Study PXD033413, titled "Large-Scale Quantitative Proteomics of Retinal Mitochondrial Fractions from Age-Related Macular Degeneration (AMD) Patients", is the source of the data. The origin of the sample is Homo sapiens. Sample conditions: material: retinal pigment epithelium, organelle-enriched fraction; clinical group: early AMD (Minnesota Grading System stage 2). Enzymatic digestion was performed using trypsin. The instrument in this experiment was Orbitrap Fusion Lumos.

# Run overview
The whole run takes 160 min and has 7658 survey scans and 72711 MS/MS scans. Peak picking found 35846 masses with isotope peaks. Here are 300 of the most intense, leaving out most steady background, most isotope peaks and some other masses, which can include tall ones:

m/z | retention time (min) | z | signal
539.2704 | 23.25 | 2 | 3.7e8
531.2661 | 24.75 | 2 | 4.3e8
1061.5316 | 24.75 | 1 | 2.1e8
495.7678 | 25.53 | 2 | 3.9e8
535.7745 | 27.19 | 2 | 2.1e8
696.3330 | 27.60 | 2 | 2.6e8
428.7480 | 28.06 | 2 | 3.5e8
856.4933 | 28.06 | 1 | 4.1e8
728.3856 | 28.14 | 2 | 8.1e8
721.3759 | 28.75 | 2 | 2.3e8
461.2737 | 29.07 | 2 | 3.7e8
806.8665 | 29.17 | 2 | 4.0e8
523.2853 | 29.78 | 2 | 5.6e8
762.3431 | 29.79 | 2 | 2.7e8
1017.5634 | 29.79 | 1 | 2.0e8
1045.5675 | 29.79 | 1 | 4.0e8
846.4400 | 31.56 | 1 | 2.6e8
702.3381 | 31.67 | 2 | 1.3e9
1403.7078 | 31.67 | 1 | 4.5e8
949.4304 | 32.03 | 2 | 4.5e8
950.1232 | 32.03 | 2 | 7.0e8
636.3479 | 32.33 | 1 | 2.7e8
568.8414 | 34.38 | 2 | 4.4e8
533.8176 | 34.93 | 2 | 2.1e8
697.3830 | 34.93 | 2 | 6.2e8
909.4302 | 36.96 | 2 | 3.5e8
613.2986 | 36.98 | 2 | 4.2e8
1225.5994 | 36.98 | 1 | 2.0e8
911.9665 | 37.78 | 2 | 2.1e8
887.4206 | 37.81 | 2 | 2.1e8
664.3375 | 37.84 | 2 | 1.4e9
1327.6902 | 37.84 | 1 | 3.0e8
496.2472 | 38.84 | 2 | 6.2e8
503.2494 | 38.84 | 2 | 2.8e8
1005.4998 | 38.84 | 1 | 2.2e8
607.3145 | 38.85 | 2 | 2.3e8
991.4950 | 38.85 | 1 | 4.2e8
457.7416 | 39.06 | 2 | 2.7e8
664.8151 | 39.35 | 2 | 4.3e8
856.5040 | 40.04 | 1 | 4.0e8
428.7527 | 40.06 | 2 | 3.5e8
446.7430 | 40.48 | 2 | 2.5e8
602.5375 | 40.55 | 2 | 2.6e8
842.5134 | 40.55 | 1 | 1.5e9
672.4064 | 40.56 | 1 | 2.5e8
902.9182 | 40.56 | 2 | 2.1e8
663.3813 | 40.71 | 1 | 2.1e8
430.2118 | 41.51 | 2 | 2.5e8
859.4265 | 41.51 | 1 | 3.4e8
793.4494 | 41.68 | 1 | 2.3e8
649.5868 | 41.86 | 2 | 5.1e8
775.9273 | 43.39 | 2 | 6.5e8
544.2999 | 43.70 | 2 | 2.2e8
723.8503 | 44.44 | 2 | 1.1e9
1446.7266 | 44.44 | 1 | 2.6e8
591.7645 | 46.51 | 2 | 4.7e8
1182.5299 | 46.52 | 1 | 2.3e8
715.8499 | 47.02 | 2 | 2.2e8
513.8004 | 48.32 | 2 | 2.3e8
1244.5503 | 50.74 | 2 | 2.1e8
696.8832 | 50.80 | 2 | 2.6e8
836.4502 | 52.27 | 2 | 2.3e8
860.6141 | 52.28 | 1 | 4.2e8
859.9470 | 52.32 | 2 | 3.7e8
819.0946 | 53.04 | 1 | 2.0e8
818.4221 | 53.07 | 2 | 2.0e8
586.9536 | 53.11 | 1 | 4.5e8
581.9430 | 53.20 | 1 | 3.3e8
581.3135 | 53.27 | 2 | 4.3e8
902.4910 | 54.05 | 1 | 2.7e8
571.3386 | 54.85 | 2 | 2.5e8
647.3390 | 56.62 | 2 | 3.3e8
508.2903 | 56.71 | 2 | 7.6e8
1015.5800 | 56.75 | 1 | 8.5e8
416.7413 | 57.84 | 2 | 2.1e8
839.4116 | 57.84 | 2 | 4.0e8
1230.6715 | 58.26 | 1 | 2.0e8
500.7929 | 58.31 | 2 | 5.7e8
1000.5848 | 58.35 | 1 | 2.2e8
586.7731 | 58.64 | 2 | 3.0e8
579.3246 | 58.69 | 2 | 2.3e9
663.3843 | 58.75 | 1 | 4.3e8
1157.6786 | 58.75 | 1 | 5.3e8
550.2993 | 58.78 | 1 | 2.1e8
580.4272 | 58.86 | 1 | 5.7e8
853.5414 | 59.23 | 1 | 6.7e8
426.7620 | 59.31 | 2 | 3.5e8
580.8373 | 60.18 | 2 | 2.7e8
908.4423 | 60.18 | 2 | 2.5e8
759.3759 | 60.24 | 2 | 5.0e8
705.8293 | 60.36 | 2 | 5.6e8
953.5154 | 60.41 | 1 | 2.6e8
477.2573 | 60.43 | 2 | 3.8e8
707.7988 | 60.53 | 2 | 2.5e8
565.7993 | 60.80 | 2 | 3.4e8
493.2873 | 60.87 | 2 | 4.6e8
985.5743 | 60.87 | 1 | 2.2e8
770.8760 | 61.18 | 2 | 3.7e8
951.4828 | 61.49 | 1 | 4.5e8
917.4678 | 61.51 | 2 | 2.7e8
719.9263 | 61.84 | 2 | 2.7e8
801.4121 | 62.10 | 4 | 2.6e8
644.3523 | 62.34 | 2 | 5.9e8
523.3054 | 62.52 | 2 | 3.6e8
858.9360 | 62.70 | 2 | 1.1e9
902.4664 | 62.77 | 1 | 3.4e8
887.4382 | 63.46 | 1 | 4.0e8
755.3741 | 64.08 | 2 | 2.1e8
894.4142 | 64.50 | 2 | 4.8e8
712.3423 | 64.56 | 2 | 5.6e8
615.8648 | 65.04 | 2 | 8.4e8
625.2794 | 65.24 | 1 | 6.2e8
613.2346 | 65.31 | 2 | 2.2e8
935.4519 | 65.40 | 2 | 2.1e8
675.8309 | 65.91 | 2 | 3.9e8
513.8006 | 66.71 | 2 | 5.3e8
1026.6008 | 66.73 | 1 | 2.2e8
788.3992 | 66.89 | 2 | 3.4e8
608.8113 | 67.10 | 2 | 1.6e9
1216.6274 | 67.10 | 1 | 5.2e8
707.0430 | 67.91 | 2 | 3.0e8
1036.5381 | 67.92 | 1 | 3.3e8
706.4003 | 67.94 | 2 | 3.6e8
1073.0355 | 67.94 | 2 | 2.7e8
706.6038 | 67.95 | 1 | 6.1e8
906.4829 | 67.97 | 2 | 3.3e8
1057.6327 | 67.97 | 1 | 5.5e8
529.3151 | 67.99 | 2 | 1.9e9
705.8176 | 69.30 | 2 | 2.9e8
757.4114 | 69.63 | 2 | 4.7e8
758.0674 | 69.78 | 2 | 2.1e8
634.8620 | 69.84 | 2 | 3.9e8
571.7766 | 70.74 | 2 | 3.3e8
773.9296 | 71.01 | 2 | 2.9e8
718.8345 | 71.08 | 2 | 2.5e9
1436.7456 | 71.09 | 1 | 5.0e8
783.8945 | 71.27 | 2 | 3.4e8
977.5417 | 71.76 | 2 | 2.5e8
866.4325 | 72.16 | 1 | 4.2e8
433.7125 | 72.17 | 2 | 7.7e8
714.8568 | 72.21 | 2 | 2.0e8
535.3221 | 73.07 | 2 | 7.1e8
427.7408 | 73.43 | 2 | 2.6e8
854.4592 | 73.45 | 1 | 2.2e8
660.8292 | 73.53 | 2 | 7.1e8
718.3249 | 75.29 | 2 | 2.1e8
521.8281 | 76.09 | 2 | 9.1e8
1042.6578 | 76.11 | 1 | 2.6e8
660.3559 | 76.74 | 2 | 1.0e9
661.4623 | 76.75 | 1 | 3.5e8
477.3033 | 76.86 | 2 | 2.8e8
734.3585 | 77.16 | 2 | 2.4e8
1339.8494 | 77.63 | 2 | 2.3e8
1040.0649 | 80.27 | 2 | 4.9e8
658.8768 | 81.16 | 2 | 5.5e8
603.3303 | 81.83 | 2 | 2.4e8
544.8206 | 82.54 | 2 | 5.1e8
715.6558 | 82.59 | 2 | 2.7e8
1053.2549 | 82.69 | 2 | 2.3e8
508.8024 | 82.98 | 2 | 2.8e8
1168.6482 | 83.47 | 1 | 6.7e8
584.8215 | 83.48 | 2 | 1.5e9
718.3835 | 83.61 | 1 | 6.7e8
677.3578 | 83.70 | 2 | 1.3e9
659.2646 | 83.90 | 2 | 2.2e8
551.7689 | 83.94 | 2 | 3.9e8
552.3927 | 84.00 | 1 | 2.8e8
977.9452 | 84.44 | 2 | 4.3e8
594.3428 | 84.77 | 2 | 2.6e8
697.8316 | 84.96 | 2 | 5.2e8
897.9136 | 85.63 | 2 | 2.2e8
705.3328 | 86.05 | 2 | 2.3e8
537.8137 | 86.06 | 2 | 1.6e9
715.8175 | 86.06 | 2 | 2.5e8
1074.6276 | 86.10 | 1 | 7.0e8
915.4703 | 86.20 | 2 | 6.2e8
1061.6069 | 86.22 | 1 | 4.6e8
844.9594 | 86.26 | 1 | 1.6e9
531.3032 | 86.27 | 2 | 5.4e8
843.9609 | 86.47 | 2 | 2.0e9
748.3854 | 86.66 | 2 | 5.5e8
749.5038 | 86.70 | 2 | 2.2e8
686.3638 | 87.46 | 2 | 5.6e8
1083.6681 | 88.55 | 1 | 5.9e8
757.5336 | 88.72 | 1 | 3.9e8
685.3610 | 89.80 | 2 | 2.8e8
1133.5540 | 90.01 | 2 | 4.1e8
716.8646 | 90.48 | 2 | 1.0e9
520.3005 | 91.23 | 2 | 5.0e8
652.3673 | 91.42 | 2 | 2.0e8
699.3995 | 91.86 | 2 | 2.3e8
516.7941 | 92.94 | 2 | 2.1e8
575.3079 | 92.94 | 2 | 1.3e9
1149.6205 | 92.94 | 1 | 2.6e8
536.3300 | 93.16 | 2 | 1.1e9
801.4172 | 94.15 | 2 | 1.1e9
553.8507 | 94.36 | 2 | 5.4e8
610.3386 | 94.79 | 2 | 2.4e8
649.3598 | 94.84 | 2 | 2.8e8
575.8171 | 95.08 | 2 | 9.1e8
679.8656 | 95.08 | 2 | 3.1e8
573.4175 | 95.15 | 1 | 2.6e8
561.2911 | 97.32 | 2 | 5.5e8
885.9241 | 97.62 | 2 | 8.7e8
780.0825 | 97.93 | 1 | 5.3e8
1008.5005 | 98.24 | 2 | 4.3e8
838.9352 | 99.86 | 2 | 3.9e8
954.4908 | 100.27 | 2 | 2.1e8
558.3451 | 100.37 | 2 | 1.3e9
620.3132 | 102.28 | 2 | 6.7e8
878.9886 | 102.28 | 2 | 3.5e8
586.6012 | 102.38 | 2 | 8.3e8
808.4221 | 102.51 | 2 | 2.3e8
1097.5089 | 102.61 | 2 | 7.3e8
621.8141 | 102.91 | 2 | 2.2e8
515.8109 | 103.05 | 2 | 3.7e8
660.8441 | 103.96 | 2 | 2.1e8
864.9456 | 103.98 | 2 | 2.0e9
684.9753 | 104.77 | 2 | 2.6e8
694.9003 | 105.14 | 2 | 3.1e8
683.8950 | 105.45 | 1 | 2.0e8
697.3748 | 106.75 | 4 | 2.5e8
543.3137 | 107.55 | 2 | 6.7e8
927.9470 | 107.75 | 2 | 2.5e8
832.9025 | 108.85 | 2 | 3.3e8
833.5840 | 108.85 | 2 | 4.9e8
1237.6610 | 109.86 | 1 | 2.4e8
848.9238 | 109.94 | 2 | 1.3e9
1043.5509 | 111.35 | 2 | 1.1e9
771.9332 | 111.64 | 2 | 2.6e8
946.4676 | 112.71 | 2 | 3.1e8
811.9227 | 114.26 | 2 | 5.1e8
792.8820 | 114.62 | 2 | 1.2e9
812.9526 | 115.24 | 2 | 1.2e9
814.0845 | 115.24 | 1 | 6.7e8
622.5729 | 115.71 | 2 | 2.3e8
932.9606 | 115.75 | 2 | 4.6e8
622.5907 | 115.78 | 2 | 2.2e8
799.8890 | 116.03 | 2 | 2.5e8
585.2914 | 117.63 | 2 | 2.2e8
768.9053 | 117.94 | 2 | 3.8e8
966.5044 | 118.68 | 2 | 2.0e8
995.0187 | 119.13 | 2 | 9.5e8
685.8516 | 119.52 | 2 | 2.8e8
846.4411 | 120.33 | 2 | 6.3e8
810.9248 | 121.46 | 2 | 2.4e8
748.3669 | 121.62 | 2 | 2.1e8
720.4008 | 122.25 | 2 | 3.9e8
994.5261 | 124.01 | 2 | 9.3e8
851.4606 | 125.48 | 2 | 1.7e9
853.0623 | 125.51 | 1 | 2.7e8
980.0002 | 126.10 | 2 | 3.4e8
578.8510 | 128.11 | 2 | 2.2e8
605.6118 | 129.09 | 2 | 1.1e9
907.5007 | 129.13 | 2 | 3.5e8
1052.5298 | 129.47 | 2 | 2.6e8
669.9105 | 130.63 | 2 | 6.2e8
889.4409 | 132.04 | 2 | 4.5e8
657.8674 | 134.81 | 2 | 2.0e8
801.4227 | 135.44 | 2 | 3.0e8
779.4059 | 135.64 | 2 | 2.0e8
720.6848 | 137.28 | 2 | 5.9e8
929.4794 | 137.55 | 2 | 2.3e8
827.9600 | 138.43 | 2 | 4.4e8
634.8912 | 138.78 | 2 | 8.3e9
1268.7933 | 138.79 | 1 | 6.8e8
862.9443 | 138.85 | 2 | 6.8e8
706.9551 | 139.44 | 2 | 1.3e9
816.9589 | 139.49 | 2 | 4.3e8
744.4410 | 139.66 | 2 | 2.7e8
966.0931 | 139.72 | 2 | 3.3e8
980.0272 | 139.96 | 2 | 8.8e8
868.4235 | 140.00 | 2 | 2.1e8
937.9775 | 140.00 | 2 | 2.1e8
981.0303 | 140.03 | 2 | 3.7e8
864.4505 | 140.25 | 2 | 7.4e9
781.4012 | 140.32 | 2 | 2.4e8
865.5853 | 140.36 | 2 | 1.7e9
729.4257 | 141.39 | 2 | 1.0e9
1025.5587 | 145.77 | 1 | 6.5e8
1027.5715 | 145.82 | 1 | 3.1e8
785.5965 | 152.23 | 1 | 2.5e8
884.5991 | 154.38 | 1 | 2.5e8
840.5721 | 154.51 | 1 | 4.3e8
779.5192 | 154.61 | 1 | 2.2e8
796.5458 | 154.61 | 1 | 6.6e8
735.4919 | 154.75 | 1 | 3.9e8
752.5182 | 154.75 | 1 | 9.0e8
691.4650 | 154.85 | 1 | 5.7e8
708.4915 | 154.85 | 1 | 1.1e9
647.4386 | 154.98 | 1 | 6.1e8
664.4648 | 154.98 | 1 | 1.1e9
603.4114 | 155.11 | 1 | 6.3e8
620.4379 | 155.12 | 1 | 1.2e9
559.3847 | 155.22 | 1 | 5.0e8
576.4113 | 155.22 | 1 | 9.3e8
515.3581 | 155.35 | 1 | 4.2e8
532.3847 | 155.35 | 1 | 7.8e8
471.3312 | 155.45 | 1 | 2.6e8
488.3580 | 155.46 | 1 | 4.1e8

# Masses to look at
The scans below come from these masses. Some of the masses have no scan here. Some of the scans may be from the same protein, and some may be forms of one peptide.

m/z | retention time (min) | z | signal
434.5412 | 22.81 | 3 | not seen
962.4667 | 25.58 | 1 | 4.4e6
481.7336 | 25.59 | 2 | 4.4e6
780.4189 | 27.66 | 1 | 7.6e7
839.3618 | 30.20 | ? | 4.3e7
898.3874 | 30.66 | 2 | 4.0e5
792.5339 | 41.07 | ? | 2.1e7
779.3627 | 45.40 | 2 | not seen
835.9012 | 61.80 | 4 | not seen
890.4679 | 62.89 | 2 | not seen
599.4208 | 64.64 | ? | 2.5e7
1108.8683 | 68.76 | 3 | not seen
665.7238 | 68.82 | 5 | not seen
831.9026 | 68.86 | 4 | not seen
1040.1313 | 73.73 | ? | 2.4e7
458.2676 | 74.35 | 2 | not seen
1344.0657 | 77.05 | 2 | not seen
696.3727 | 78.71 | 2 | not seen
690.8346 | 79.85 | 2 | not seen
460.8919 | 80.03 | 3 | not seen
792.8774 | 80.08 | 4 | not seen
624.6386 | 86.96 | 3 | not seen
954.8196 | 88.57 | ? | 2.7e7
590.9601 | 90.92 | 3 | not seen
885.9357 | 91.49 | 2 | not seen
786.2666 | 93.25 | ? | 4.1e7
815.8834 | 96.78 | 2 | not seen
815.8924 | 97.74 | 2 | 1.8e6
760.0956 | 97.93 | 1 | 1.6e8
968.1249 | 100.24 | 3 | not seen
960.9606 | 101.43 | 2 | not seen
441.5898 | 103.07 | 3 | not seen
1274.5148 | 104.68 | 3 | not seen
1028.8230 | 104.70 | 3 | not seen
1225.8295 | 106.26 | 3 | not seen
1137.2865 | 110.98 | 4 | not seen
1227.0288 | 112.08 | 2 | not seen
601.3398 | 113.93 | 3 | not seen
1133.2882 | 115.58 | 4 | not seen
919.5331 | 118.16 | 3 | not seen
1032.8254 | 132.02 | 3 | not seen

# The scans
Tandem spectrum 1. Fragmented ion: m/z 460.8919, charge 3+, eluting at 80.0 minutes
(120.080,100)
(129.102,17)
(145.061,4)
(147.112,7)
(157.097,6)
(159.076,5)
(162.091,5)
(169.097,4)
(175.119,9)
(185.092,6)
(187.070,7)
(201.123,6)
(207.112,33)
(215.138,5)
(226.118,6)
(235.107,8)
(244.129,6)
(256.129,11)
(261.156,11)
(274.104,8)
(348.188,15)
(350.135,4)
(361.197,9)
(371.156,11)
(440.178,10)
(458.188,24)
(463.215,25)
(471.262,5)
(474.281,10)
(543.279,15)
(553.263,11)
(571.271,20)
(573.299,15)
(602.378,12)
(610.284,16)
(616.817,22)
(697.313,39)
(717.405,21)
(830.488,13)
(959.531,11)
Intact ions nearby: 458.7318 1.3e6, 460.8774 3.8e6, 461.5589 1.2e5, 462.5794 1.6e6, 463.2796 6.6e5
Putative IDs:
1. SPASDLLSFDSNK, 0.99
Annotated peaks: 120.080 [imm(F)], 697.313 [y6], 463.215 [y4], 458.188 [b5], 571.271 [b6], 129.102 [y1-18], 610.284 [y5], 348.188 [y3], 543.279 [a6], 371.156 [internal-PASD], 553.263 [b6-18], 261.156 [y2], 256.129 [b3], 440.178 [b5-18], 274.104 [internal-ASD], 147.112 [y1], 157.097 [a2], 201.123 [internal-LS], 244.129 [y2-17], 185.092 [b2], 159.076 [internal-AS], 350.135 [internal-SFD], 169.097 [internal-PA]
Probably co-isolated: FSGEELDKLWR [z=3] - 175.119 [y1], 235.107 [b2], 361.197 [y2], 474.281 [y3], 602.378 [y4], 717.405 [y5], 830.488 [y6], 959.531 [y7]

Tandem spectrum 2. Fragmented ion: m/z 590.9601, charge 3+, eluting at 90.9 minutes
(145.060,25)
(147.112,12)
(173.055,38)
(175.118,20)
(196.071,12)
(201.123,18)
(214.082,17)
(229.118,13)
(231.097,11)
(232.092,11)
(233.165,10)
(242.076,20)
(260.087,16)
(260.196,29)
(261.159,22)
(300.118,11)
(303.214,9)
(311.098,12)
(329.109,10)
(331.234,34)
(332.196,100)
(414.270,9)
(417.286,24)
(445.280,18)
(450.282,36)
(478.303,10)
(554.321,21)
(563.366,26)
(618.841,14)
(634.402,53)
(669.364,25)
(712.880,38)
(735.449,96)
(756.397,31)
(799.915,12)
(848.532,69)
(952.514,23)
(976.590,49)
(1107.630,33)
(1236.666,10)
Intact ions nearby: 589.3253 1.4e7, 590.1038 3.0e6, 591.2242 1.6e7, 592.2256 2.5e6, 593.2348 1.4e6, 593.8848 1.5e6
Putative IDs:
1. DGSSSTEMQLTAIFKR, 0.99
Annotated peaks: 332.196 [internal-AIF], 735.449 [y6], 848.532 [y7], 634.402 [y5], 976.590 [y8], 712.880 [y12(2+)], 173.055 [b2], 450.282 [y3], 1107.630 [y9], 756.397 [y13(2+)], 563.366 [y4], 669.364 [y11(2+)], 145.060 [a2], 261.159 [internal-IF], 554.321 [y9(2+)], 175.118 [y1], 242.076 [b3-18], 260.087 [b3], 618.841 [y10(2+)], 799.915 [y14(2+)], 232.092 [a3], 231.097 [internal-TE], 329.109 [b4-18], 1236.666 [y10], 233.165 [internal-IF-28], 303.214 [y2]

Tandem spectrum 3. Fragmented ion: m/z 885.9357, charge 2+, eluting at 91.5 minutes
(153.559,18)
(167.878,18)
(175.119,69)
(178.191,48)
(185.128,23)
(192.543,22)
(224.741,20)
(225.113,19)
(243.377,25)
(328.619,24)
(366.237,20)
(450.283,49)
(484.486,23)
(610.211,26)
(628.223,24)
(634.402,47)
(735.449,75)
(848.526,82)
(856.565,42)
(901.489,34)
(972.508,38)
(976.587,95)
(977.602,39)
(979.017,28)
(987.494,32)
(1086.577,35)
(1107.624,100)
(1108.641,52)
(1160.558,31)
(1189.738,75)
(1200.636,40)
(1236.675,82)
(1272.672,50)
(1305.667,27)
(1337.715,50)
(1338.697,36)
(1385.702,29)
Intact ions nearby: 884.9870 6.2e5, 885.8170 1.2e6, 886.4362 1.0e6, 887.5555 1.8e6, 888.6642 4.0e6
Same neutral mass as scan 2, in a different charge state. Shared peaks include scan 2's y1, y3, y5, y6, y7, y8, y9 and y10.
Putative IDs:
1. DGSSSTEMQLTAIFKR, 0.99
Annotated peaks: 1107.624 [y9], 976.587 [y8], 1236.675 [y10], 848.526 [y7], 735.449 [y6], 175.119 [y1], 1337.715 [y11], 450.283 [y3], 634.402 [y5], 185.128 [internal-AI]

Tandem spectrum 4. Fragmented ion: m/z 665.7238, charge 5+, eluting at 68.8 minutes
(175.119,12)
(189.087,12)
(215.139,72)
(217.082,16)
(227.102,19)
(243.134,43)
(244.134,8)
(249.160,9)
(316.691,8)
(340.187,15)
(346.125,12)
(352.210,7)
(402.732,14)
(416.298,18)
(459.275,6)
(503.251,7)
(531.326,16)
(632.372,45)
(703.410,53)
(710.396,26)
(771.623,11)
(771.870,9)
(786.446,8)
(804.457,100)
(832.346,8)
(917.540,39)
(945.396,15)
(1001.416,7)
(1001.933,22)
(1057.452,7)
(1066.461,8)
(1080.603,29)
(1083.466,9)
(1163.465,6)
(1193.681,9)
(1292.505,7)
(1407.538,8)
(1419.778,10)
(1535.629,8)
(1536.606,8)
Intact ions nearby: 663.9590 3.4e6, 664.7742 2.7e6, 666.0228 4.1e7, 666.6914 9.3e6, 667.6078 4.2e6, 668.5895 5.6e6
Putative IDs:
1. IESEEVYHGTMEEDKQPEIYLTATDLKR, 0.90
Annotated peaks: 804.457 [y7], 215.139 [a2], 703.410 [y6], 632.372 [y5], 243.134 [b2], 917.540 [y8], 1080.603 [y9], 710.396 [y12(2+)], 1001.933 [b17(2+)], 227.102 [internal-PE], 416.298 [y3], 531.326 [y4], 217.082 [internal-ES], 340.187 [internal-PEI], 402.732 [y7(2+)], 346.125 [internal-ESE], 175.119 [y1], 189.087 [internal-ES-28], 1419.778 [y12], 1193.681 [y10], 1066.461 [b18(2+)], 786.446 [y7-18], 316.691 [y5(2+)], 503.251 [internal-PEIY], 352.210 [y6(2+)], 1057.452 [b18-18(2+)], 459.275 [y8(2+)]

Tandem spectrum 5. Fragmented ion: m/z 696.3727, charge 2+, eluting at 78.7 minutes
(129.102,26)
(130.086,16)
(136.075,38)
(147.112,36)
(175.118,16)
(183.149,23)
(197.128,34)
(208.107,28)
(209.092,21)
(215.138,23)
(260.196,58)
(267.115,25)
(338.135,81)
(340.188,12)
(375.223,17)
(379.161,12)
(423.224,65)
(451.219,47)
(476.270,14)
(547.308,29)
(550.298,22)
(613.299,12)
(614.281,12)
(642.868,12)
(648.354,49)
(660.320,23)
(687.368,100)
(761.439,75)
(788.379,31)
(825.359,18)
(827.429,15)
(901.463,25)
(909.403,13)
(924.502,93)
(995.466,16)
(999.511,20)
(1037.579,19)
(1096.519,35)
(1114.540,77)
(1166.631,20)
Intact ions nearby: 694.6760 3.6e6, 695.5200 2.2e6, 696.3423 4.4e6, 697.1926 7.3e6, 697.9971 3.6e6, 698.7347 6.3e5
Putative IDs:
1. QPEIYLTATDLK, 0.99
Annotated peaks: 687.368 [parent-18(2+)], 924.502 [y8], 338.135 [b3-17], 1114.540 [b10-18], 761.439 [y7], 260.196 [y2], 648.354 [y6], 451.219 [b4-17], 136.075 [imm(Y)], 147.112 [y1], 197.128 [internal-LT-18], 547.308 [y5], 208.107 [b2-18], 129.102 [y1-18], 215.138 [internal-LT], 209.092 [b2-17], 999.511 [b9-18], 1166.631 [y10], 1037.579 [y9], 375.223 [y3], 130.086 [y1-17], 827.429 [b7-18], 476.270 [y4], 614.281 [b5-17], 613.299 [b5-18], 340.188 [internal-PEI]

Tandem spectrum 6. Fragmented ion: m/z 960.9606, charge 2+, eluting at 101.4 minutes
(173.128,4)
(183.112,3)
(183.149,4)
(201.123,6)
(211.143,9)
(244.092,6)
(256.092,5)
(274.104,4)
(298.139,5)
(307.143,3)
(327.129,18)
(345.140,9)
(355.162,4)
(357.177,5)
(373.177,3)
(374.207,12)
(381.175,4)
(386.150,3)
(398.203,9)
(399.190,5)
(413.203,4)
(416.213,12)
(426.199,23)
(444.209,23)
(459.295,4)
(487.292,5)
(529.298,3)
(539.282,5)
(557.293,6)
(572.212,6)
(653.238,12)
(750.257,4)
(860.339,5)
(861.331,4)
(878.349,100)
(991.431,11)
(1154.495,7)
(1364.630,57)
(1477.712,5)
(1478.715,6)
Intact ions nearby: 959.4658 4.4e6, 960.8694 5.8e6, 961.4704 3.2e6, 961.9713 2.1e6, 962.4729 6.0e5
Putative IDs:
1. AGDTVIPLYIPQC(+57.02)GEC(+57.02)K, 0.99
Annotated peaks: 878.349 [y7], 1364.630 [y11], 426.199 [b5-18], 444.209 [b5], 327.129 [b4-18], 416.213 [a5], 374.207 [internal-PLY], 653.238 [y5], 991.431 [y8], 211.143 [internal-IP], 345.140 [b4], 1154.495 [y9], 572.212 [internal-PQC(+57.02)GE], 201.123 [internal-TV], 1478.715 [y12 13C], 244.092 [b3], 557.293 [b6], 487.292 [internal-IPLY], 1477.712 [y12], 860.339 [y7-18], 256.092 [internal-GDT-18], 539.282 [b6-18], 173.128 [internal-TV-28], 183.149 [internal-IP-28], 274.104 [internal-GDT], 183.112 [internal-TV-18], 529.298 [a6], 386.150 [internal-PQC(+57.02)], 307.143 [y2]

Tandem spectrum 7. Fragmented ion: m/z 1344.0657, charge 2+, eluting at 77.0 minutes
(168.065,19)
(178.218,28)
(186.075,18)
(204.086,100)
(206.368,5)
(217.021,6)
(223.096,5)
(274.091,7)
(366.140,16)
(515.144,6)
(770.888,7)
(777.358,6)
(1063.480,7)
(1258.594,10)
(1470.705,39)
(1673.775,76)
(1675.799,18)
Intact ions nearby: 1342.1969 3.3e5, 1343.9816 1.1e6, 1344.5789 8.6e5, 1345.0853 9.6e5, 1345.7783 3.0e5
Putative IDs: unassigned

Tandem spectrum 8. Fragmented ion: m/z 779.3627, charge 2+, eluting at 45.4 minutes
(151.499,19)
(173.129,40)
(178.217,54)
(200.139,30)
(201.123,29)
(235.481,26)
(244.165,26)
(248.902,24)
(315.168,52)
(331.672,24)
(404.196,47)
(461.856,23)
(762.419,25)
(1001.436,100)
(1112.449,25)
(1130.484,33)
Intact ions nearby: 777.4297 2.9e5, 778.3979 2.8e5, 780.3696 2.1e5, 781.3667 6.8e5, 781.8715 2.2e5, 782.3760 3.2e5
Putative IDs:
1. SLNIEPADQADPC(+57.02)K, 0.90
Annotated peaks: 1001.436 [y9], 315.168 [b3], 404.196 [y3], 173.129 [a2], 1130.484 [y10], 201.123 [b2]

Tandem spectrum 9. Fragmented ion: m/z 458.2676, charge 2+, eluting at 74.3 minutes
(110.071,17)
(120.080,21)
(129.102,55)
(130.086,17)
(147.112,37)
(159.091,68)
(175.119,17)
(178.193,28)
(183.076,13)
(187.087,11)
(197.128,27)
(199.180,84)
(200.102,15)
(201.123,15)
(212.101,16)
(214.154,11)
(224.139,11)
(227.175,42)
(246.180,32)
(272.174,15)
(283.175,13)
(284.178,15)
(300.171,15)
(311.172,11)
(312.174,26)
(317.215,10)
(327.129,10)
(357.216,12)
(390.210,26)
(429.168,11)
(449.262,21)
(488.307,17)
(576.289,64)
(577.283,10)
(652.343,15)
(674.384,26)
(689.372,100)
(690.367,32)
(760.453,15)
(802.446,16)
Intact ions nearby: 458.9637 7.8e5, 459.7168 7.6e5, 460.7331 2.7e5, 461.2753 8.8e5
Putative IDs:
1. QLWLEVK, 0.95
Annotated peaks: 159.091 [imm(W)], 129.102 [y1-18], 147.112 [y1], 246.180 [y2], 674.384 [y5], 449.262 [parent-18(2+)], 488.307 [y4], 130.086 [y1-17], 652.343 [b5-18], 357.216 [y3-18], 214.154 [a2], 224.139 [b2-18]

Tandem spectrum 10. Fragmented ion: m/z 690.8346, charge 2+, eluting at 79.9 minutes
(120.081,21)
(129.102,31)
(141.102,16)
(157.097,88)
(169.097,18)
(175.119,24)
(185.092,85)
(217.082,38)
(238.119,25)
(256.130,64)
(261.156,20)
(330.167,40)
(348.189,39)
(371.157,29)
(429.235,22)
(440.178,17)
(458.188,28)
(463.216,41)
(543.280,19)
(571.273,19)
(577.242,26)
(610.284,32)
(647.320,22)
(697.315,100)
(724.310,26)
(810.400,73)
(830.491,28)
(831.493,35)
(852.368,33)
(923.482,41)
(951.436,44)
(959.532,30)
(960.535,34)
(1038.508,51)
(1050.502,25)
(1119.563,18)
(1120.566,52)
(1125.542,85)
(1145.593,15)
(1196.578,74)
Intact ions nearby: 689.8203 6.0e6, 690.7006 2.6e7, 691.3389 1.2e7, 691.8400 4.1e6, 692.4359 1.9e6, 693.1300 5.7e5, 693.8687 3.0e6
The same neutral mass as scan 1, in a different charge state and at about the same time. Recurring here: scan 1's b3, b5, b6, y2, y3, y4, y5 and y6.
Putative IDs:
1. SPASDLLSFDSNK, 0.99
Annotated peaks: 697.315 [y6], 157.097 [a2], 1125.542 [y10], 185.092 [b2], 1196.578 [y11], 810.400 [y7], 256.130 [b3], 1038.508 [y9], 923.482 [y8], 463.216 [y4], 348.189 [y3], 610.284 [y5], 129.102 [y1-18], 371.157 [internal-PASD], 458.188 [b5], 238.119 [b3-18], 647.320 [y12(2+)], 429.235 [internal-SDLL], 120.081 [imm(F)], 261.156 [y2], 571.273 [b6], 543.280 [a6], 169.097 [internal-PA], 440.178 [b5-18], 141.102 [internal-PA-28]

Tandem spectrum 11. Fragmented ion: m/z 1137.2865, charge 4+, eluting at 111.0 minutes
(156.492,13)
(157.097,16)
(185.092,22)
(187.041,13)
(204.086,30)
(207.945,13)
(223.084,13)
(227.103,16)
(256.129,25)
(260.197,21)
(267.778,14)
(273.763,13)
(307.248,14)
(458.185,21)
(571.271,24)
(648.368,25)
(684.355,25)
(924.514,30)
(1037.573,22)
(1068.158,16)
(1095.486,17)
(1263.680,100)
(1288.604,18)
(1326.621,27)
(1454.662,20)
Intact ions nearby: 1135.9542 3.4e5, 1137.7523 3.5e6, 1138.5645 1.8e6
Relative to scan 10, this peptide measures about 3165.46 Da heavier. Shared peaks include that scan's b2, b3, b5 and b6.
Putative IDs:
1. SPASDLLSFDSNKIESEEVYHGTM(+15.99)EEDKQPEIYLTATDLK, 0.90
Annotated peaks: 1263.680 [y11], 684.355 [b7], 256.129 [b3], 571.271 [b6], 185.092 [b2], 260.197 [y2], 458.185 [b5], 227.103 [internal-PE], 157.097 [a2]

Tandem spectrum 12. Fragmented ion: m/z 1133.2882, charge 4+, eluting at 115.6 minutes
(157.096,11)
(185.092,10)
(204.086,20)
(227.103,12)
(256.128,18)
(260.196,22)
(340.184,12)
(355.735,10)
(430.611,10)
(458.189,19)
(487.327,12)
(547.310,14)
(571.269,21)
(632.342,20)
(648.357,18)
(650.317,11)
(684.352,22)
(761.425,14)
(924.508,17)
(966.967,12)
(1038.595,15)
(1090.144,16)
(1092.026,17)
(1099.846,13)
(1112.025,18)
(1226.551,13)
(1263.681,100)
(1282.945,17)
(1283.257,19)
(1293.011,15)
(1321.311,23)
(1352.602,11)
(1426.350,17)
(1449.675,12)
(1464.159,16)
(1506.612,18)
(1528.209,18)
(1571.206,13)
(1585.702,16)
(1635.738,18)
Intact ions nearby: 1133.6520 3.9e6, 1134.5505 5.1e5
Relative to scan 11, this peptide measures about 15.99 Da lighter. Shared peaks include that scan's b2, b3, b5, b6, b7, y2 and y11.
Putative IDs:
1. SPASDLLSFDSNKIESEEVYHGTMEEDKQPEIYLTATDLK, 0.90
Annotated peaks: 1263.681 [y11], 260.196 [y2], 684.352 [b7], 571.269 [b6], 632.342 [y11(2+)], 458.189 [b5], 256.128 [b3], 1528.209 [y26(2+)], 648.357 [y6], 1282.945 [y33(3+)], 924.508 [y8], 547.310 [y5], 227.103 [internal-PE], 340.184 [internal-PEI], 157.096 [a2], 185.092 [b2]

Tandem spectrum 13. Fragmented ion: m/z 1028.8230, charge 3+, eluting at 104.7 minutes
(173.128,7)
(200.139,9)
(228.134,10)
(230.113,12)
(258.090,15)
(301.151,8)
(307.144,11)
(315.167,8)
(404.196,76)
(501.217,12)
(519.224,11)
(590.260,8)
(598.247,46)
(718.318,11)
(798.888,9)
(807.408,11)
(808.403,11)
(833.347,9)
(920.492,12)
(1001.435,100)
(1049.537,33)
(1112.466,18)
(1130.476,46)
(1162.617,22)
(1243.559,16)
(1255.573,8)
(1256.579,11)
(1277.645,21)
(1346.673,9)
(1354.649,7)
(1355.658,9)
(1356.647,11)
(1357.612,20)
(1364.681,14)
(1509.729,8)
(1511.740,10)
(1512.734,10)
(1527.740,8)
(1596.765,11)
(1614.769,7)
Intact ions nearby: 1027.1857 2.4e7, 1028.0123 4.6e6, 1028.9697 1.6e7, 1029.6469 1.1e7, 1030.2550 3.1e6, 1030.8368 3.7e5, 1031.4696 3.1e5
Compared with scan 8, the neutral mass is about 1526.74 Da heavier. Shared peaks include scan 8's y3, y9 and y10.
Putative IDs:
1. SAAAQQLHLEIDSYSLNIEPADQADPC(+57.02)K, 0.99
Annotated peaks: 1001.435 [y9], 404.196 [y3], 1130.476 [y10], 598.247 [internal-PADQAD], 1049.537 [b10], 1162.617 [b11], 1277.645 [b12], 1357.612 [y12], 1112.466 [y10-18], 1243.559 [y11], 258.090 [internal-PC(+57.02)], 1364.681 [b13], 920.492 [b9], 230.113 [b3], 501.217 [y9(2+)], 718.318 [y6], 807.408 [b8], 519.224 [y4], 1596.765 [b15-18], 307.144 [y2], 228.134 [internal-LN], 1346.673 [b13-18], 833.347 [y7], 200.139 [internal-LN-28], 798.888 [b15-18(2+)], 1527.740 [b14], 590.260 [y5], 1509.729 [b14-18], 301.151 [b4], 315.167 [internal-SLN], 1614.769 [b15]

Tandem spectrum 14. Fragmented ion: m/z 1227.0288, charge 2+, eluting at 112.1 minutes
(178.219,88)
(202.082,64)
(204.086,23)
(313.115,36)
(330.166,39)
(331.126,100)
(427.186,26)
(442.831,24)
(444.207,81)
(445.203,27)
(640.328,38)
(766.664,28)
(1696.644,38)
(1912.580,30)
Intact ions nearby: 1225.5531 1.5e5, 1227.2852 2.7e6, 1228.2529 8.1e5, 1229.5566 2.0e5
Putative IDs:
1. NSELLTVEYEEFNHQDWEGN, 0.60
Annotated peaks: 331.126 [b3], 444.207 [b4], 202.082 [b2], 330.166 [internal-SEL], 1696.644 [y13], 640.328 [b6-18], 313.115 [b3-18], 427.186 [b4-17]

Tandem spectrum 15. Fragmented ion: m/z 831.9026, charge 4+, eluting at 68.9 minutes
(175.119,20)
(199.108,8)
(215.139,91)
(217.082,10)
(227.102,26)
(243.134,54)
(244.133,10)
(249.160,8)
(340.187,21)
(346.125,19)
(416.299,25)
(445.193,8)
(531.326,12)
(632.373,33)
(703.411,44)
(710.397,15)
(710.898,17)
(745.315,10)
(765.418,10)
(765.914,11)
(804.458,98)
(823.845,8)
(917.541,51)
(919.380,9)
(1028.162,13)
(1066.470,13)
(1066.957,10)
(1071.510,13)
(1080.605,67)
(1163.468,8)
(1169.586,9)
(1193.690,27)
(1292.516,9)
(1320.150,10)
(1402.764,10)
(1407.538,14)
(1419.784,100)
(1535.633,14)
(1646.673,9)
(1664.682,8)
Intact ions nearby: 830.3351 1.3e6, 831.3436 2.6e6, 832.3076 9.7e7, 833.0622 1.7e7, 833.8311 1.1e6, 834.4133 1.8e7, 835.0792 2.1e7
The same neutral mass as scan 4, in a different charge state and at about the same time. Shared peaks include that scan's y5, y6, y7, y8, y9, y10, y12 and y12(2+).
Putative IDs:
1. IESEEVYHGTMEEDKQPEIYLTATDLKR, 0.90
Annotated peaks: 1419.784 [y12], 804.458 [y7], 215.139 [a2], 1080.605 [y9], 243.134 [b2], 917.541 [y8], 703.411 [y6], 632.373 [y5], 1193.690 [y10], 227.102 [internal-PE], 416.299 [y3], 340.187 [internal-PEI], 175.119 [y1], 346.125 [internal-ESE], 710.898 [y12(2+) 13C], 710.397 [y12(2+)], 1028.162 [y26(3+)], 1066.470 [b18(2+)], 531.326 [y4], 765.914 [y13-17(2+)], 765.418 [y13-18(2+)], 1402.764 [y12-17], 217.082 [internal-ES], 1169.586 [y20(2+)], 445.193 [internal-SEEV], 199.108 [internal-PE-28]

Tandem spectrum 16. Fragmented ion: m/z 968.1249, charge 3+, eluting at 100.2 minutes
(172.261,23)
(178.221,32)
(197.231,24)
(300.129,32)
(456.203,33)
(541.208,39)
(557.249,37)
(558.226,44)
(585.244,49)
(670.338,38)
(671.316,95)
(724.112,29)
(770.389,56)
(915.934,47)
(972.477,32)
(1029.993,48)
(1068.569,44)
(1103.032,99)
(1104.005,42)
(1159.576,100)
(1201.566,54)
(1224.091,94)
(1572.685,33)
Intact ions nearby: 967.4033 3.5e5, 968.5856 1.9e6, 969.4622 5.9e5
Putative IDs:
1. GNFHEIFNLTENERPLAVC(+57.02)ENGWR, 0.90
Annotated peaks: 1159.576 [y19(2+)], 1103.032 [y18(2+)], 1224.091 [y20(2+)], 585.244 [b5], 915.934 [y15(2+)], 670.338 [y11-18(2+)], 557.249 [a5], 456.203 [b4], 972.477 [y16(2+)]

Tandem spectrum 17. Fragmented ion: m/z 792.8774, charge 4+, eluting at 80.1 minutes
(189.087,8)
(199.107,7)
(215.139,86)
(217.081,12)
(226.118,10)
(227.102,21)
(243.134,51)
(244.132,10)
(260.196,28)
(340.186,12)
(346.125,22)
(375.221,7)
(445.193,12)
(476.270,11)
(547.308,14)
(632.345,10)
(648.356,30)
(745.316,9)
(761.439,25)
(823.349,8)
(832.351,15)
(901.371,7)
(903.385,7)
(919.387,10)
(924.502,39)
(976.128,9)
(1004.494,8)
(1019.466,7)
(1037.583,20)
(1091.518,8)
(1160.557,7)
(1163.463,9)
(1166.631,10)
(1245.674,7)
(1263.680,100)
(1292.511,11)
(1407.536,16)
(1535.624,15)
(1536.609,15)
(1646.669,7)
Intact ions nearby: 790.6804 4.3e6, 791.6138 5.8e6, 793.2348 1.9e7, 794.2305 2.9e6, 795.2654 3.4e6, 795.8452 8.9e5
Relative to scan 15, the neutral mass is about 156.10 Da lighter. Shared peaks include scan 15's b2. Shifted by that mass: scan 15's y3 to 260.196 (y2 here), y4 to 375.221 (y3 here), y5 to 476.270 (y4 here), y6 to 547.308 (y5 here), y7 to 648.356 (y6 here).
Putative IDs:
1. IESEEVYHGTMEEDKQPEIYLTATDLK, 0.90
Annotated peaks: 1263.680 [y11], 215.139 [a2], 243.134 [b2], 924.502 [y8], 648.356 [y6], 260.196 [y2], 761.439 [y7], 346.125 [internal-ESE], 227.102 [internal-PE], 1037.583 [y9], 547.308 [y5], 445.193 [internal-SEEV], 217.081 [internal-ES], 340.186 [internal-PEI], 476.270 [y4], 632.345 [y11(2+)], 1166.631 [y10], 226.118 [internal-QP], 976.128 [y25(3+)], 189.087 [internal-ES-28], 199.107 [internal-PE-28], 375.221 [y3], 1245.674 [y11-18]

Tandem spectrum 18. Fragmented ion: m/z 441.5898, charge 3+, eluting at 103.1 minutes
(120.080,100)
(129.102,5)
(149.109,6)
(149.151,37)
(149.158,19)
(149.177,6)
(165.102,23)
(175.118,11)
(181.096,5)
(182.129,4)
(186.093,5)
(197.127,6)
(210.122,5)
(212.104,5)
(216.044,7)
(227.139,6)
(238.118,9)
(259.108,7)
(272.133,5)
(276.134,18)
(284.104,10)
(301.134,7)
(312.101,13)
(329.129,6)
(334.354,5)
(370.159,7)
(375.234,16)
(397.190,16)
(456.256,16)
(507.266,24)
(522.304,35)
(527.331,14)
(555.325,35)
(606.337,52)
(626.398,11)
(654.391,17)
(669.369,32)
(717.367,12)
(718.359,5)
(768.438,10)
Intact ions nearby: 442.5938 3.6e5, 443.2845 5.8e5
Putative IDs:
1. GRELVVFFSLR, 0.99
Annotated peaks: 120.080 [imm(F)], 555.325 [b5], 522.304 [y4], 669.369 [y5], 654.391 [b6], 456.256 [b4], 375.234 [y3], 527.331 [a5], 626.398 [a6], 175.118 [y1], 768.438 [y6]

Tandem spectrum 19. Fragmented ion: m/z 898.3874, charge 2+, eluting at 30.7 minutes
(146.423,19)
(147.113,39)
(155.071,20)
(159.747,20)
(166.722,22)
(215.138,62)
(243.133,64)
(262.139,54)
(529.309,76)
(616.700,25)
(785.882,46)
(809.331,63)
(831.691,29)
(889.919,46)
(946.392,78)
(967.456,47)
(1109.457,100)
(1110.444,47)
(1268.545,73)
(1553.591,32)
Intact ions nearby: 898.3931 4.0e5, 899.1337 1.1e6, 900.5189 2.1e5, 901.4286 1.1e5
Putative IDs:
1. IESEEVYHGTMEEDK, 0.90
Annotated peaks: 1109.457 [y9], 946.392 [y8], 243.133 [b2], 809.331 [y7], 215.138 [a2], 262.139 [y2], 147.113 [y1]

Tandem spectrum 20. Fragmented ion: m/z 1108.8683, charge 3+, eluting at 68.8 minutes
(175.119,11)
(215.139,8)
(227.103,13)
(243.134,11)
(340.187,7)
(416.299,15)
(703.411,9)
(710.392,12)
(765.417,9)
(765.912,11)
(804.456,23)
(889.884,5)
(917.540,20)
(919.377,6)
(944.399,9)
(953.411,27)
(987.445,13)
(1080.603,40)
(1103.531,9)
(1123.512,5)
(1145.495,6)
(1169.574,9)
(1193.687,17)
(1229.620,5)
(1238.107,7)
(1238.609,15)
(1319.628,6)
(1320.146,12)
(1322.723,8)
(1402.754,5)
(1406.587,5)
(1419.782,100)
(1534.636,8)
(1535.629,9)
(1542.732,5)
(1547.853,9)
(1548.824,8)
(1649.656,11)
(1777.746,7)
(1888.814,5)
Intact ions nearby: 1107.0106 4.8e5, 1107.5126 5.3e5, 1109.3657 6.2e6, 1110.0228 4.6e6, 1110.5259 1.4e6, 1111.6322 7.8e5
The same neutral mass as scan 4, at another charge and at about the same time. Recurring here: scan 4's y3, y6, y7, y8, y9, y10, y12 and y12(2+).
Putative IDs:
1. IESEEVYHGTMEEDKQPEIYLTATDLKR, 0.99
Annotated peaks: 1419.782 [y12], 1080.603 [y9], 953.411 [b16(2+)], 804.456 [y7], 917.540 [y8], 1193.687 [y10], 1238.609 [y21(2+) 13C], 416.299 [y3], 227.103 [internal-PE], 987.445 [b8], 710.392 [y12(2+)], 175.119 [y1], 243.134 [b2], 765.912 [y13-17(2+)], 1649.656 [b14], 765.417 [y13-18(2+)], 703.411 [y6], 1535.629 [b13 13C], 1547.853 [y13], 944.399 [b16-18(2+)], 1169.574 [y20(2+)], 1322.723 [y11], 1534.636 [b13], 215.139 [a2], 340.187 [internal-PEI], 1777.746 [b15], 1238.107 [y21(2+)], 1319.628 [y22(2+)], 1145.495 [b10], 1229.620 [y21-17(2+)], 1402.754 [y12-17], 1888.814 [b16-17]

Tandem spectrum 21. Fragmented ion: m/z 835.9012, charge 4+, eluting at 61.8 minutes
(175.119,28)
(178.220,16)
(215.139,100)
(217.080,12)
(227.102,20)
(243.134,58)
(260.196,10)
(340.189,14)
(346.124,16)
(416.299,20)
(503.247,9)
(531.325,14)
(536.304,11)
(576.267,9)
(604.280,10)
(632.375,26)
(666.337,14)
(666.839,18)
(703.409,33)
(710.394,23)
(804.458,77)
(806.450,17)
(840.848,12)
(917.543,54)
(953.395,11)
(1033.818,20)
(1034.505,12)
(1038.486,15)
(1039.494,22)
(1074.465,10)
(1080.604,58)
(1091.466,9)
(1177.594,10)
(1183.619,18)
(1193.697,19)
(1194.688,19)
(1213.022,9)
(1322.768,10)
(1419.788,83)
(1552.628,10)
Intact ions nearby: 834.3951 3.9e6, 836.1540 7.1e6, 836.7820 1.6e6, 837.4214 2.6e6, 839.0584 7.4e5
Relative to scan 20, this peptide measures about 15.99 Da heavier. Recurring here: that scan's y3, y6, y7, y8, y9, y10, y12 and y12(2+). Moved by the same mass, divided by the ion's charge: scan 20's y20(2+) to 1177.594.
Putative IDs:
1. IESEEVYHGTM(+15.99)EEDKQPEIYLTATDLKR, 0.90
Annotated peaks: 215.139 [a2], 1419.788 [y12], 804.458 [y7], 1080.604 [y9], 243.134 [b2], 917.543 [y8], 703.409 [y6], 175.119 [y1], 632.375 [y5], 710.394 [y12(2+)], 416.299 [y3], 227.102 [internal-PE], 1193.697 [y10], 346.124 [internal-ESE], 531.325 [y4], 340.189 [internal-PEI], 217.080 [internal-ES], 1177.594 [y20(2+)], 1074.465 [b18(2+)], 503.247 [internal-PEIY]

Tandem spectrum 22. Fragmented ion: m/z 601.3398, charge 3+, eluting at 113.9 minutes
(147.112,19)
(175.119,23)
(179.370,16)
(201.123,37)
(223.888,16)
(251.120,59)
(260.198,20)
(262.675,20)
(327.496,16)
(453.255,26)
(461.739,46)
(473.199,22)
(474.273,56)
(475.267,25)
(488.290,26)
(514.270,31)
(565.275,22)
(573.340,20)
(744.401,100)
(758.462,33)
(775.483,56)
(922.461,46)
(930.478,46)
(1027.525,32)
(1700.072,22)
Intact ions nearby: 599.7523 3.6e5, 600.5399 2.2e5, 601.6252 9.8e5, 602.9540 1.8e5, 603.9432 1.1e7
Putative IDs:
1. QILHLGLPWGNVAVER, 0.90
Annotated peaks: 744.401 [y7], 474.273 [y4], 775.483 [b7], 930.478 [y8], 758.462 [b7-17], 1027.525 [y9], 514.270 [y9(2+)], 475.267 [b4-17], 175.119 [y1], 573.340 [y5]

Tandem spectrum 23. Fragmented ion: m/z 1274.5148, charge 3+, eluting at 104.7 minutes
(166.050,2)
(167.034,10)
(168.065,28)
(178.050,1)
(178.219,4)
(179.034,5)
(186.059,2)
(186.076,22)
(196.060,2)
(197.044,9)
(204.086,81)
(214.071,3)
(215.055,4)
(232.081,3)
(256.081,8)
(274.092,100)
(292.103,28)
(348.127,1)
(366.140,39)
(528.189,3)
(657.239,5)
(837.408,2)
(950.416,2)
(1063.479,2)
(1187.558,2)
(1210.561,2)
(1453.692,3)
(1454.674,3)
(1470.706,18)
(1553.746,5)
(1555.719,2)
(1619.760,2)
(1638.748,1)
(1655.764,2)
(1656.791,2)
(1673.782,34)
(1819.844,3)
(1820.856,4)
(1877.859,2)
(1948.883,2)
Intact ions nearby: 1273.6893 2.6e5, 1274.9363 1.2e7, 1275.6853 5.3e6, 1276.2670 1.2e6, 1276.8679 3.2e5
Putative IDs:
1. VANMAFSNDLFN(+2350.83)K, 0.90
Annotated peaks: 274.092 [ox NeuAc-H2O], 204.086 [ox HexNAc], 366.140 [ox HexHexNAc], 1673.782 [Y1], 168.065 [ox HexNAc-2H2O], 292.103 [ox NeuAc], 186.076 [ox HexNAc-H2O], 1470.706 [Y0], 657.239 [ox HexHexNAcNeuAc], 1820.856 [Y1+Fuc 13C], 1819.844 [Y1+Fuc], 528.189 [ox Hex2HexNAc], 1210.561 [b11], 1063.479 [b10], 837.408 [y7], 950.416 [b9]

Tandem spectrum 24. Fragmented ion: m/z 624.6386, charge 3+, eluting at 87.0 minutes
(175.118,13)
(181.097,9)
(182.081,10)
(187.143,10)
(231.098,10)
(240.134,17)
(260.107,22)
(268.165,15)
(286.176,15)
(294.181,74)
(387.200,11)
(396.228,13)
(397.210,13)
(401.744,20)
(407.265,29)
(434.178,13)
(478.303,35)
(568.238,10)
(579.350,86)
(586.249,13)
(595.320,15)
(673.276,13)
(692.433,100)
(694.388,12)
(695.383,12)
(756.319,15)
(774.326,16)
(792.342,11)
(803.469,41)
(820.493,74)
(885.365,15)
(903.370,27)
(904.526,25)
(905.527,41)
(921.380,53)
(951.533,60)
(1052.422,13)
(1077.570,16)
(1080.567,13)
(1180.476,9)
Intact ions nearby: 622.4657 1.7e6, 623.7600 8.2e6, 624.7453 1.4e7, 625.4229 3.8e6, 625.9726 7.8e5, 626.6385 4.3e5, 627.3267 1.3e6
Putative IDs:
1. EKDGSSSTEMQLTAIFK, 0.99
Annotated peaks: 692.433 [y6], 579.350 [y5], 820.493 [y7], 294.181 [y2], 951.533 [y8], 921.380 [b9], 803.469 [y7-17], 478.303 [y4], 407.265 [y3], 903.370 [b9-18], 260.107 [internal-MQ], 401.744 [y7-18(2+)], 240.134 [b2-18], 774.326 [b8-18], 286.176 [internal-LTA], 268.165 [internal-LTA-18], 1080.567 [y9], 586.249 [b6-18], 673.276 [b7-18], 1052.422 [b10], 792.342 [b8], 231.098 [internal-TE], 1180.476 [b11]

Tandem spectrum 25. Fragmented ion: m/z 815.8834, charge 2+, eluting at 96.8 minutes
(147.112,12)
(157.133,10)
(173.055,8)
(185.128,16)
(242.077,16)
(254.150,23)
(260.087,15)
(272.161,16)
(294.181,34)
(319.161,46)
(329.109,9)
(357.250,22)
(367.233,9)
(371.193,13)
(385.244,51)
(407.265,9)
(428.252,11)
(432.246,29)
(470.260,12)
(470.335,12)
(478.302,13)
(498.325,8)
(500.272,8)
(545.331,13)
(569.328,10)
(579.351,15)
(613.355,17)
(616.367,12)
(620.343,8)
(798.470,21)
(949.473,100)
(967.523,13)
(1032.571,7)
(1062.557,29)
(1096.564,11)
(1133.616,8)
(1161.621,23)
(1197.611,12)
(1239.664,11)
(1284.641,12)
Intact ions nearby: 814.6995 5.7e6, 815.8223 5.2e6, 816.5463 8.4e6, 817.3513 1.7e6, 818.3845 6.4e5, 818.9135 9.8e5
Against scan 3, this peptide measures about 140.10 Da lighter. Moved by the same mass: scan 3's y9 to 967.523 (y8 here), y10 to 1096.564 (y9 here), y11 to 1197.611 (y10 here).
Putative IDs:
1. DGSSSTEM(+15.99)QLTAIFK, 0.99
Annotated peaks: 294.181 [y2], 242.077 [b3-18], 579.351 [y5], 260.087 [b3], 967.523 [y8], 478.302 [y4], 1197.611 [y10], 147.112 [y1], 1284.641 [y11], 1096.564 [y9], 329.109 [b4-18], 407.265 [y3], 173.055 [b2], 1133.616 [y10-64], 1032.571 [y9-64]

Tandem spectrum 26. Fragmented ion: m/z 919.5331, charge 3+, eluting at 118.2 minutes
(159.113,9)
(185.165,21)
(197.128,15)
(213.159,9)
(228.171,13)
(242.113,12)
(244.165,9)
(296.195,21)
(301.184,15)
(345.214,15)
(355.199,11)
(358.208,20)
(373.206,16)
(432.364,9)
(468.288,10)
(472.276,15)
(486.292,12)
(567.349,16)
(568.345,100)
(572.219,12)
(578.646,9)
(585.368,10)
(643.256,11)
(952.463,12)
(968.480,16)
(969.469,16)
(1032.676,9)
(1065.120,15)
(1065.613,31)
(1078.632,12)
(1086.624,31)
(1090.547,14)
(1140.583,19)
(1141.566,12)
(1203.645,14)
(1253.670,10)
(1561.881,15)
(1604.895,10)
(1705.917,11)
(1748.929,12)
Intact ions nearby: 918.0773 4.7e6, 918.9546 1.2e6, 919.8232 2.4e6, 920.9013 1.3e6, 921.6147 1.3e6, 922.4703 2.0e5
Putative IDs:
1. LVTTGIPVVKPRQ(+0.98)LIATDDAVPLGPGK, 0.90
Annotated peaks: 568.345 [y6], 1086.624 [y21(2+)], 296.195 [b3-18], 185.165 [a2], 358.208 [y4], 1140.583 [y12], 567.349 [b6-18], 373.206 [internal-TTGI], 472.276 [b5], 197.128 [internal-PV], 301.184 [y3], 228.171 [internal-VK], 1748.929 [y17], 585.368 [b6], 1253.670 [y13], 213.159 [b2]

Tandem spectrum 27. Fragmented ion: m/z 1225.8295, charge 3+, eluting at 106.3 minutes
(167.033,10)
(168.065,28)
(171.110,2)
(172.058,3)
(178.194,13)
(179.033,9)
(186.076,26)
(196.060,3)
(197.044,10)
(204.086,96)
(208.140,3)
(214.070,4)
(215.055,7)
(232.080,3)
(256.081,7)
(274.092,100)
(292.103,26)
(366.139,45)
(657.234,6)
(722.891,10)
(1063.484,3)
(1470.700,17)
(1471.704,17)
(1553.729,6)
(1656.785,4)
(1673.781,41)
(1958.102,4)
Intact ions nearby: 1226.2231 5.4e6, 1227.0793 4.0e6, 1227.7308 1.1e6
Putative IDs: no confident match

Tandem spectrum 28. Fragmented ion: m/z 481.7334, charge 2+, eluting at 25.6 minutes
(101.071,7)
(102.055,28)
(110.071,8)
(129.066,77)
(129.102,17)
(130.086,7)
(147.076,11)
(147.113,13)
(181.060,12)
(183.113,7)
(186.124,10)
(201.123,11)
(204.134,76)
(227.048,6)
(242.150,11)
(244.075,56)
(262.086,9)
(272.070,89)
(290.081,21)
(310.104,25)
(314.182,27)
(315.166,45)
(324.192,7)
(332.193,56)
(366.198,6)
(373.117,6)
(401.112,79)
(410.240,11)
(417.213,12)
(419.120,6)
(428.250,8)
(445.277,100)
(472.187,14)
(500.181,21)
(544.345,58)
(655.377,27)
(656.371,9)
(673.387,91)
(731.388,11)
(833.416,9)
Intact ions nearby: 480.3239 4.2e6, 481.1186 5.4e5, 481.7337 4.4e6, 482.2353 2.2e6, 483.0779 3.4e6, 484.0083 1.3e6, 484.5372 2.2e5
Putative IDs:
1. EC(+57.02)EVLQGK, 0.99
Annotated peaks: 445.277 [y4], 673.387 [y6], 272.070 [b2-18], 401.112 [b3-18], 204.134 [y2], 544.345 [y5], 332.193 [y3], 315.166 [y3-17], 102.055 [a1], 655.377 [y6-18], 314.182 [y3-18], 290.081 [b2], 500.181 [b4-18], 129.102 [y1-18], 147.113 [y1], 417.213 [y7(2+)], 242.150 [internal-LQ], 186.124 [y2-18], 833.416 [y7], 262.086 [a2], 428.250 [y4-17], 101.071 [imm(Q)], 130.086 [y1-17], 419.120 [b3]

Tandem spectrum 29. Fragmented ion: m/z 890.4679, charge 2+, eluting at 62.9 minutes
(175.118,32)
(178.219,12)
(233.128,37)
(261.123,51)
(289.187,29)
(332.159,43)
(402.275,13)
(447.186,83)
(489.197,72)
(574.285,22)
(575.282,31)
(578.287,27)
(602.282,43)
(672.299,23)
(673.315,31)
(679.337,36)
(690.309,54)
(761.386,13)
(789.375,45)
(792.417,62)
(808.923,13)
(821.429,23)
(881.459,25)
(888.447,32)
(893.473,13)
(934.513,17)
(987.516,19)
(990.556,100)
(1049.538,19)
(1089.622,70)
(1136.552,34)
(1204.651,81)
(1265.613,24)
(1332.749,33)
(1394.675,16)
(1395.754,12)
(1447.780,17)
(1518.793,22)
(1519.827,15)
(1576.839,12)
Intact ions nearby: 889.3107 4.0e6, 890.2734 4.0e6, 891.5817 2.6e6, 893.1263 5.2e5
Putative IDs: none found

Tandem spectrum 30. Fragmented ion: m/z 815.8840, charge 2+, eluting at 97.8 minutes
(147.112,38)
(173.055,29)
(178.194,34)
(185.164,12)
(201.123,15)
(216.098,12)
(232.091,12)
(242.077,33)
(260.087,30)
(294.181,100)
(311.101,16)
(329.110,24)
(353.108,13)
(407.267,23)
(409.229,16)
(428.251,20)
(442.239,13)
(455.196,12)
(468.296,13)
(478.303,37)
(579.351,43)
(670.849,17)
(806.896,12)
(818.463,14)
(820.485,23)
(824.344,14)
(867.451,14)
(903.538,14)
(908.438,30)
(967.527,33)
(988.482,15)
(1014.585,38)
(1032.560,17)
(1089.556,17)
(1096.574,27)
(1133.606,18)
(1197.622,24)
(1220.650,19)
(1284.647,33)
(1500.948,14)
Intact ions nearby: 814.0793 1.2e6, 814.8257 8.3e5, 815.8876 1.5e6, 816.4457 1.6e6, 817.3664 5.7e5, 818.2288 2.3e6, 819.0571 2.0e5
Same precursor as scan 25. Shared peaks include scan 25's y2, y3, y4, y5, y8, y9, y10 and y11.
Putative IDs:
1. DGSSSTEM(+15.99)QLTAIFK, 0.99
Annotated peaks: 294.181 [y2], 579.351 [y5], 147.112 [y1], 478.303 [y4], 242.077 [b3-18], 967.527 [y8], 1284.647 [y11], 260.087 [b3], 173.055 [b2], 1096.574 [y9], 329.110 [b4-18], 1197.622 [y10], 407.267 [y3], 820.485 [y7], 1220.650 [y11-64], 232.091 [a3]

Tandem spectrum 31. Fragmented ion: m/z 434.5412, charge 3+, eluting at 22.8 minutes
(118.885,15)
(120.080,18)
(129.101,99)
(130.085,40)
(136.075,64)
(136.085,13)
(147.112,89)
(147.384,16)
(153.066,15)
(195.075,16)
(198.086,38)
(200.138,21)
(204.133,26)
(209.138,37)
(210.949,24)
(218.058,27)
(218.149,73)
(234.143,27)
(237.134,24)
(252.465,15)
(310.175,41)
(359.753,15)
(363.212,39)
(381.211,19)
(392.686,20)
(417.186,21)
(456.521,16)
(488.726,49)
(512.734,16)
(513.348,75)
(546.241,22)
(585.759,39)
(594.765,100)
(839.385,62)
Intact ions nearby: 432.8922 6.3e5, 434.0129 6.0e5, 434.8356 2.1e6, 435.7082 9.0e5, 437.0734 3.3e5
Putative IDs:
1. LPDHSENQAYK, 0.99
Annotated peaks: 594.765 [y10(2+)], 129.101 [y1-18], 147.112 [y1], 136.075 [imm(Y)], 839.385 [y7], 488.726 [y8(2+)], 310.175 [y2], 130.085 [y1-17], 585.759 [y10-18(2+)], 546.241 [y9(2+)], 381.211 [y3]

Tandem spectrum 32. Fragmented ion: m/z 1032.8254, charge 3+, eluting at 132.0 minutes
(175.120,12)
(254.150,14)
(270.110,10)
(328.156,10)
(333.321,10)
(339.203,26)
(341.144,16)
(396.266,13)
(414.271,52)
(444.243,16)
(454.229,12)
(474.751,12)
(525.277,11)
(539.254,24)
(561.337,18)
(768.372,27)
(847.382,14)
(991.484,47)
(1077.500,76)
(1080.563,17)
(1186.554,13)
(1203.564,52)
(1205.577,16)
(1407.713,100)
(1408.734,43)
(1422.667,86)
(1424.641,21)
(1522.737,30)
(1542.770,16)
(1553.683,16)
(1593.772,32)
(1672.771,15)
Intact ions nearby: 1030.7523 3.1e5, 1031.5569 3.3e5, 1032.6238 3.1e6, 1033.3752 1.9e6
Putative IDs: unknown
Some peaks fit a peptide that may have been co-isolated: RYLGDASVEPDPLQMPTFPPDYGFPER [z=3] - 175.120 [y1], 768.372 [y6], 991.484 [b9], 1077.500 [y9], 1203.564 [b11], 1422.667 [y12]

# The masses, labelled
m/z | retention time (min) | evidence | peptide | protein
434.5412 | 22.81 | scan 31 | LPDHSENQAYK | IMPG1
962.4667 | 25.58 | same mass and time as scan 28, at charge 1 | EC(+57.02)EVLQGK | IMPG1
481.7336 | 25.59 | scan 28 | EC(+57.02)EVLQGK | IMPG1
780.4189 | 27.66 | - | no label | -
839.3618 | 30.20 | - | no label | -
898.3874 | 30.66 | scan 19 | IESEEVYHGTMEEDK | IMPG1
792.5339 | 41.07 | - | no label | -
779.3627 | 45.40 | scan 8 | SLNIEPADQADPC(+57.02)K | IMPG1
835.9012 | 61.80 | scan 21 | IESEEVYHGTM(+15.99)EEDKQPEIYLTATDLKR | IMPG1
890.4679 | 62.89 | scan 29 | no label | -
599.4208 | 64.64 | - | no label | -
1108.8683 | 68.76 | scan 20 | IESEEVYHGTMEEDKQPEIYLTATDLKR | IMPG1
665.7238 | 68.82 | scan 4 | IESEEVYHGTMEEDKQPEIYLTATDLKR | IMPG1
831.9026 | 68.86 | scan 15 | IESEEVYHGTMEEDKQPEIYLTATDLKR | IMPG1
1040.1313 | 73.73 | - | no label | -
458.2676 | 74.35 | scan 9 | QLWLEVK | BLTP2
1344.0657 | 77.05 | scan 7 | no label | -
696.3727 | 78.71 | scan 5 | QPEIYLTATDLK | IMPG1
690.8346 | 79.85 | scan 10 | SPASDLLSFDSNK | IMPG1
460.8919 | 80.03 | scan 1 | SPASDLLSFDSNK | IMPG1
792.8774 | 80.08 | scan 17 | IESEEVYHGTMEEDKQPEIYLTATDLK | IMPG1
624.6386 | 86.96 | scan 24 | EKDGSSSTEMQLTAIFK | IMPG1
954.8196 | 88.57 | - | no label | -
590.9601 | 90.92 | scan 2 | DGSSSTEMQLTAIFKR | IMPG1
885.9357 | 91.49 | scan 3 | DGSSSTEMQLTAIFKR | IMPG1
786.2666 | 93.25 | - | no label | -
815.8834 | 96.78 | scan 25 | DGSSSTEM(+15.99)QLTAIFK | IMPG1
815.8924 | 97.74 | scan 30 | DGSSSTEM(+15.99)QLTAIFK | IMPG1
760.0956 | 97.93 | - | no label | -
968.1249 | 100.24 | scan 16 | GNFHEIFNLTENERPLAVC(+57.02)ENGWR | GRAMD4
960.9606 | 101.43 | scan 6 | AGDTVIPLYIPQC(+57.02)GEC(+57.02)K | ADH5
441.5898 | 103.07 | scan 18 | GRELVVFFSLR | IMPG1
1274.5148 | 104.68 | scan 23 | VANMAFSNDLFN(+2350.83)K | IMPG1
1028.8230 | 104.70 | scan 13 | SAAAQQLHLEIDSYSLNIEPADQADPC(+57.02)K | IMPG1
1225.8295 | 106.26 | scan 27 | no label | -
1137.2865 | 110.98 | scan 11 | SPASDLLSFDSNKIESEEVYHGTM(+15.99)EEDKQPEIYLTATDLK | IMPG1
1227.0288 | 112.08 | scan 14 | NSELLTVEYEEFNHQDWEGN (uncertain) | IMPG1, if the peptide is right
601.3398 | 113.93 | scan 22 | QILHLGLPWGNVAVER | BLTP2
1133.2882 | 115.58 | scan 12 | SPASDLLSFDSNKIESEEVYHGTMEEDKQPEIYLTATDLK | IMPG1
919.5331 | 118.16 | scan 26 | LVTTGIPVVKPRQ(+0.98)LIATDDAVPLGPGK | BLTP2
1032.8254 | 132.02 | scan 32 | no label | -

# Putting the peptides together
- Scans 1, 2, 3, 4, 5, 8, 10, 11, 12, 13, 15, 17, 18, 19, 20, 21, 23, 24, 25, 28, 30 and 31: 15 peptides of Interphotoreceptor matrix proteoglycan 1 (IMPG1, Q17R60). These scans cover residues 293-310, 317-357, 570-593, 662-689, 736-743 and 749-759 of its 797 residues. Scan 14 may belong here too.
- Scans 9, 22 and 26: 3 peptides of Bridge-like lipid transfer protein family member 2 (BLTP2, Q14667). These scans cover residues 1060-1075, 1649-1655 and 2049-2075 of its 2235 residues.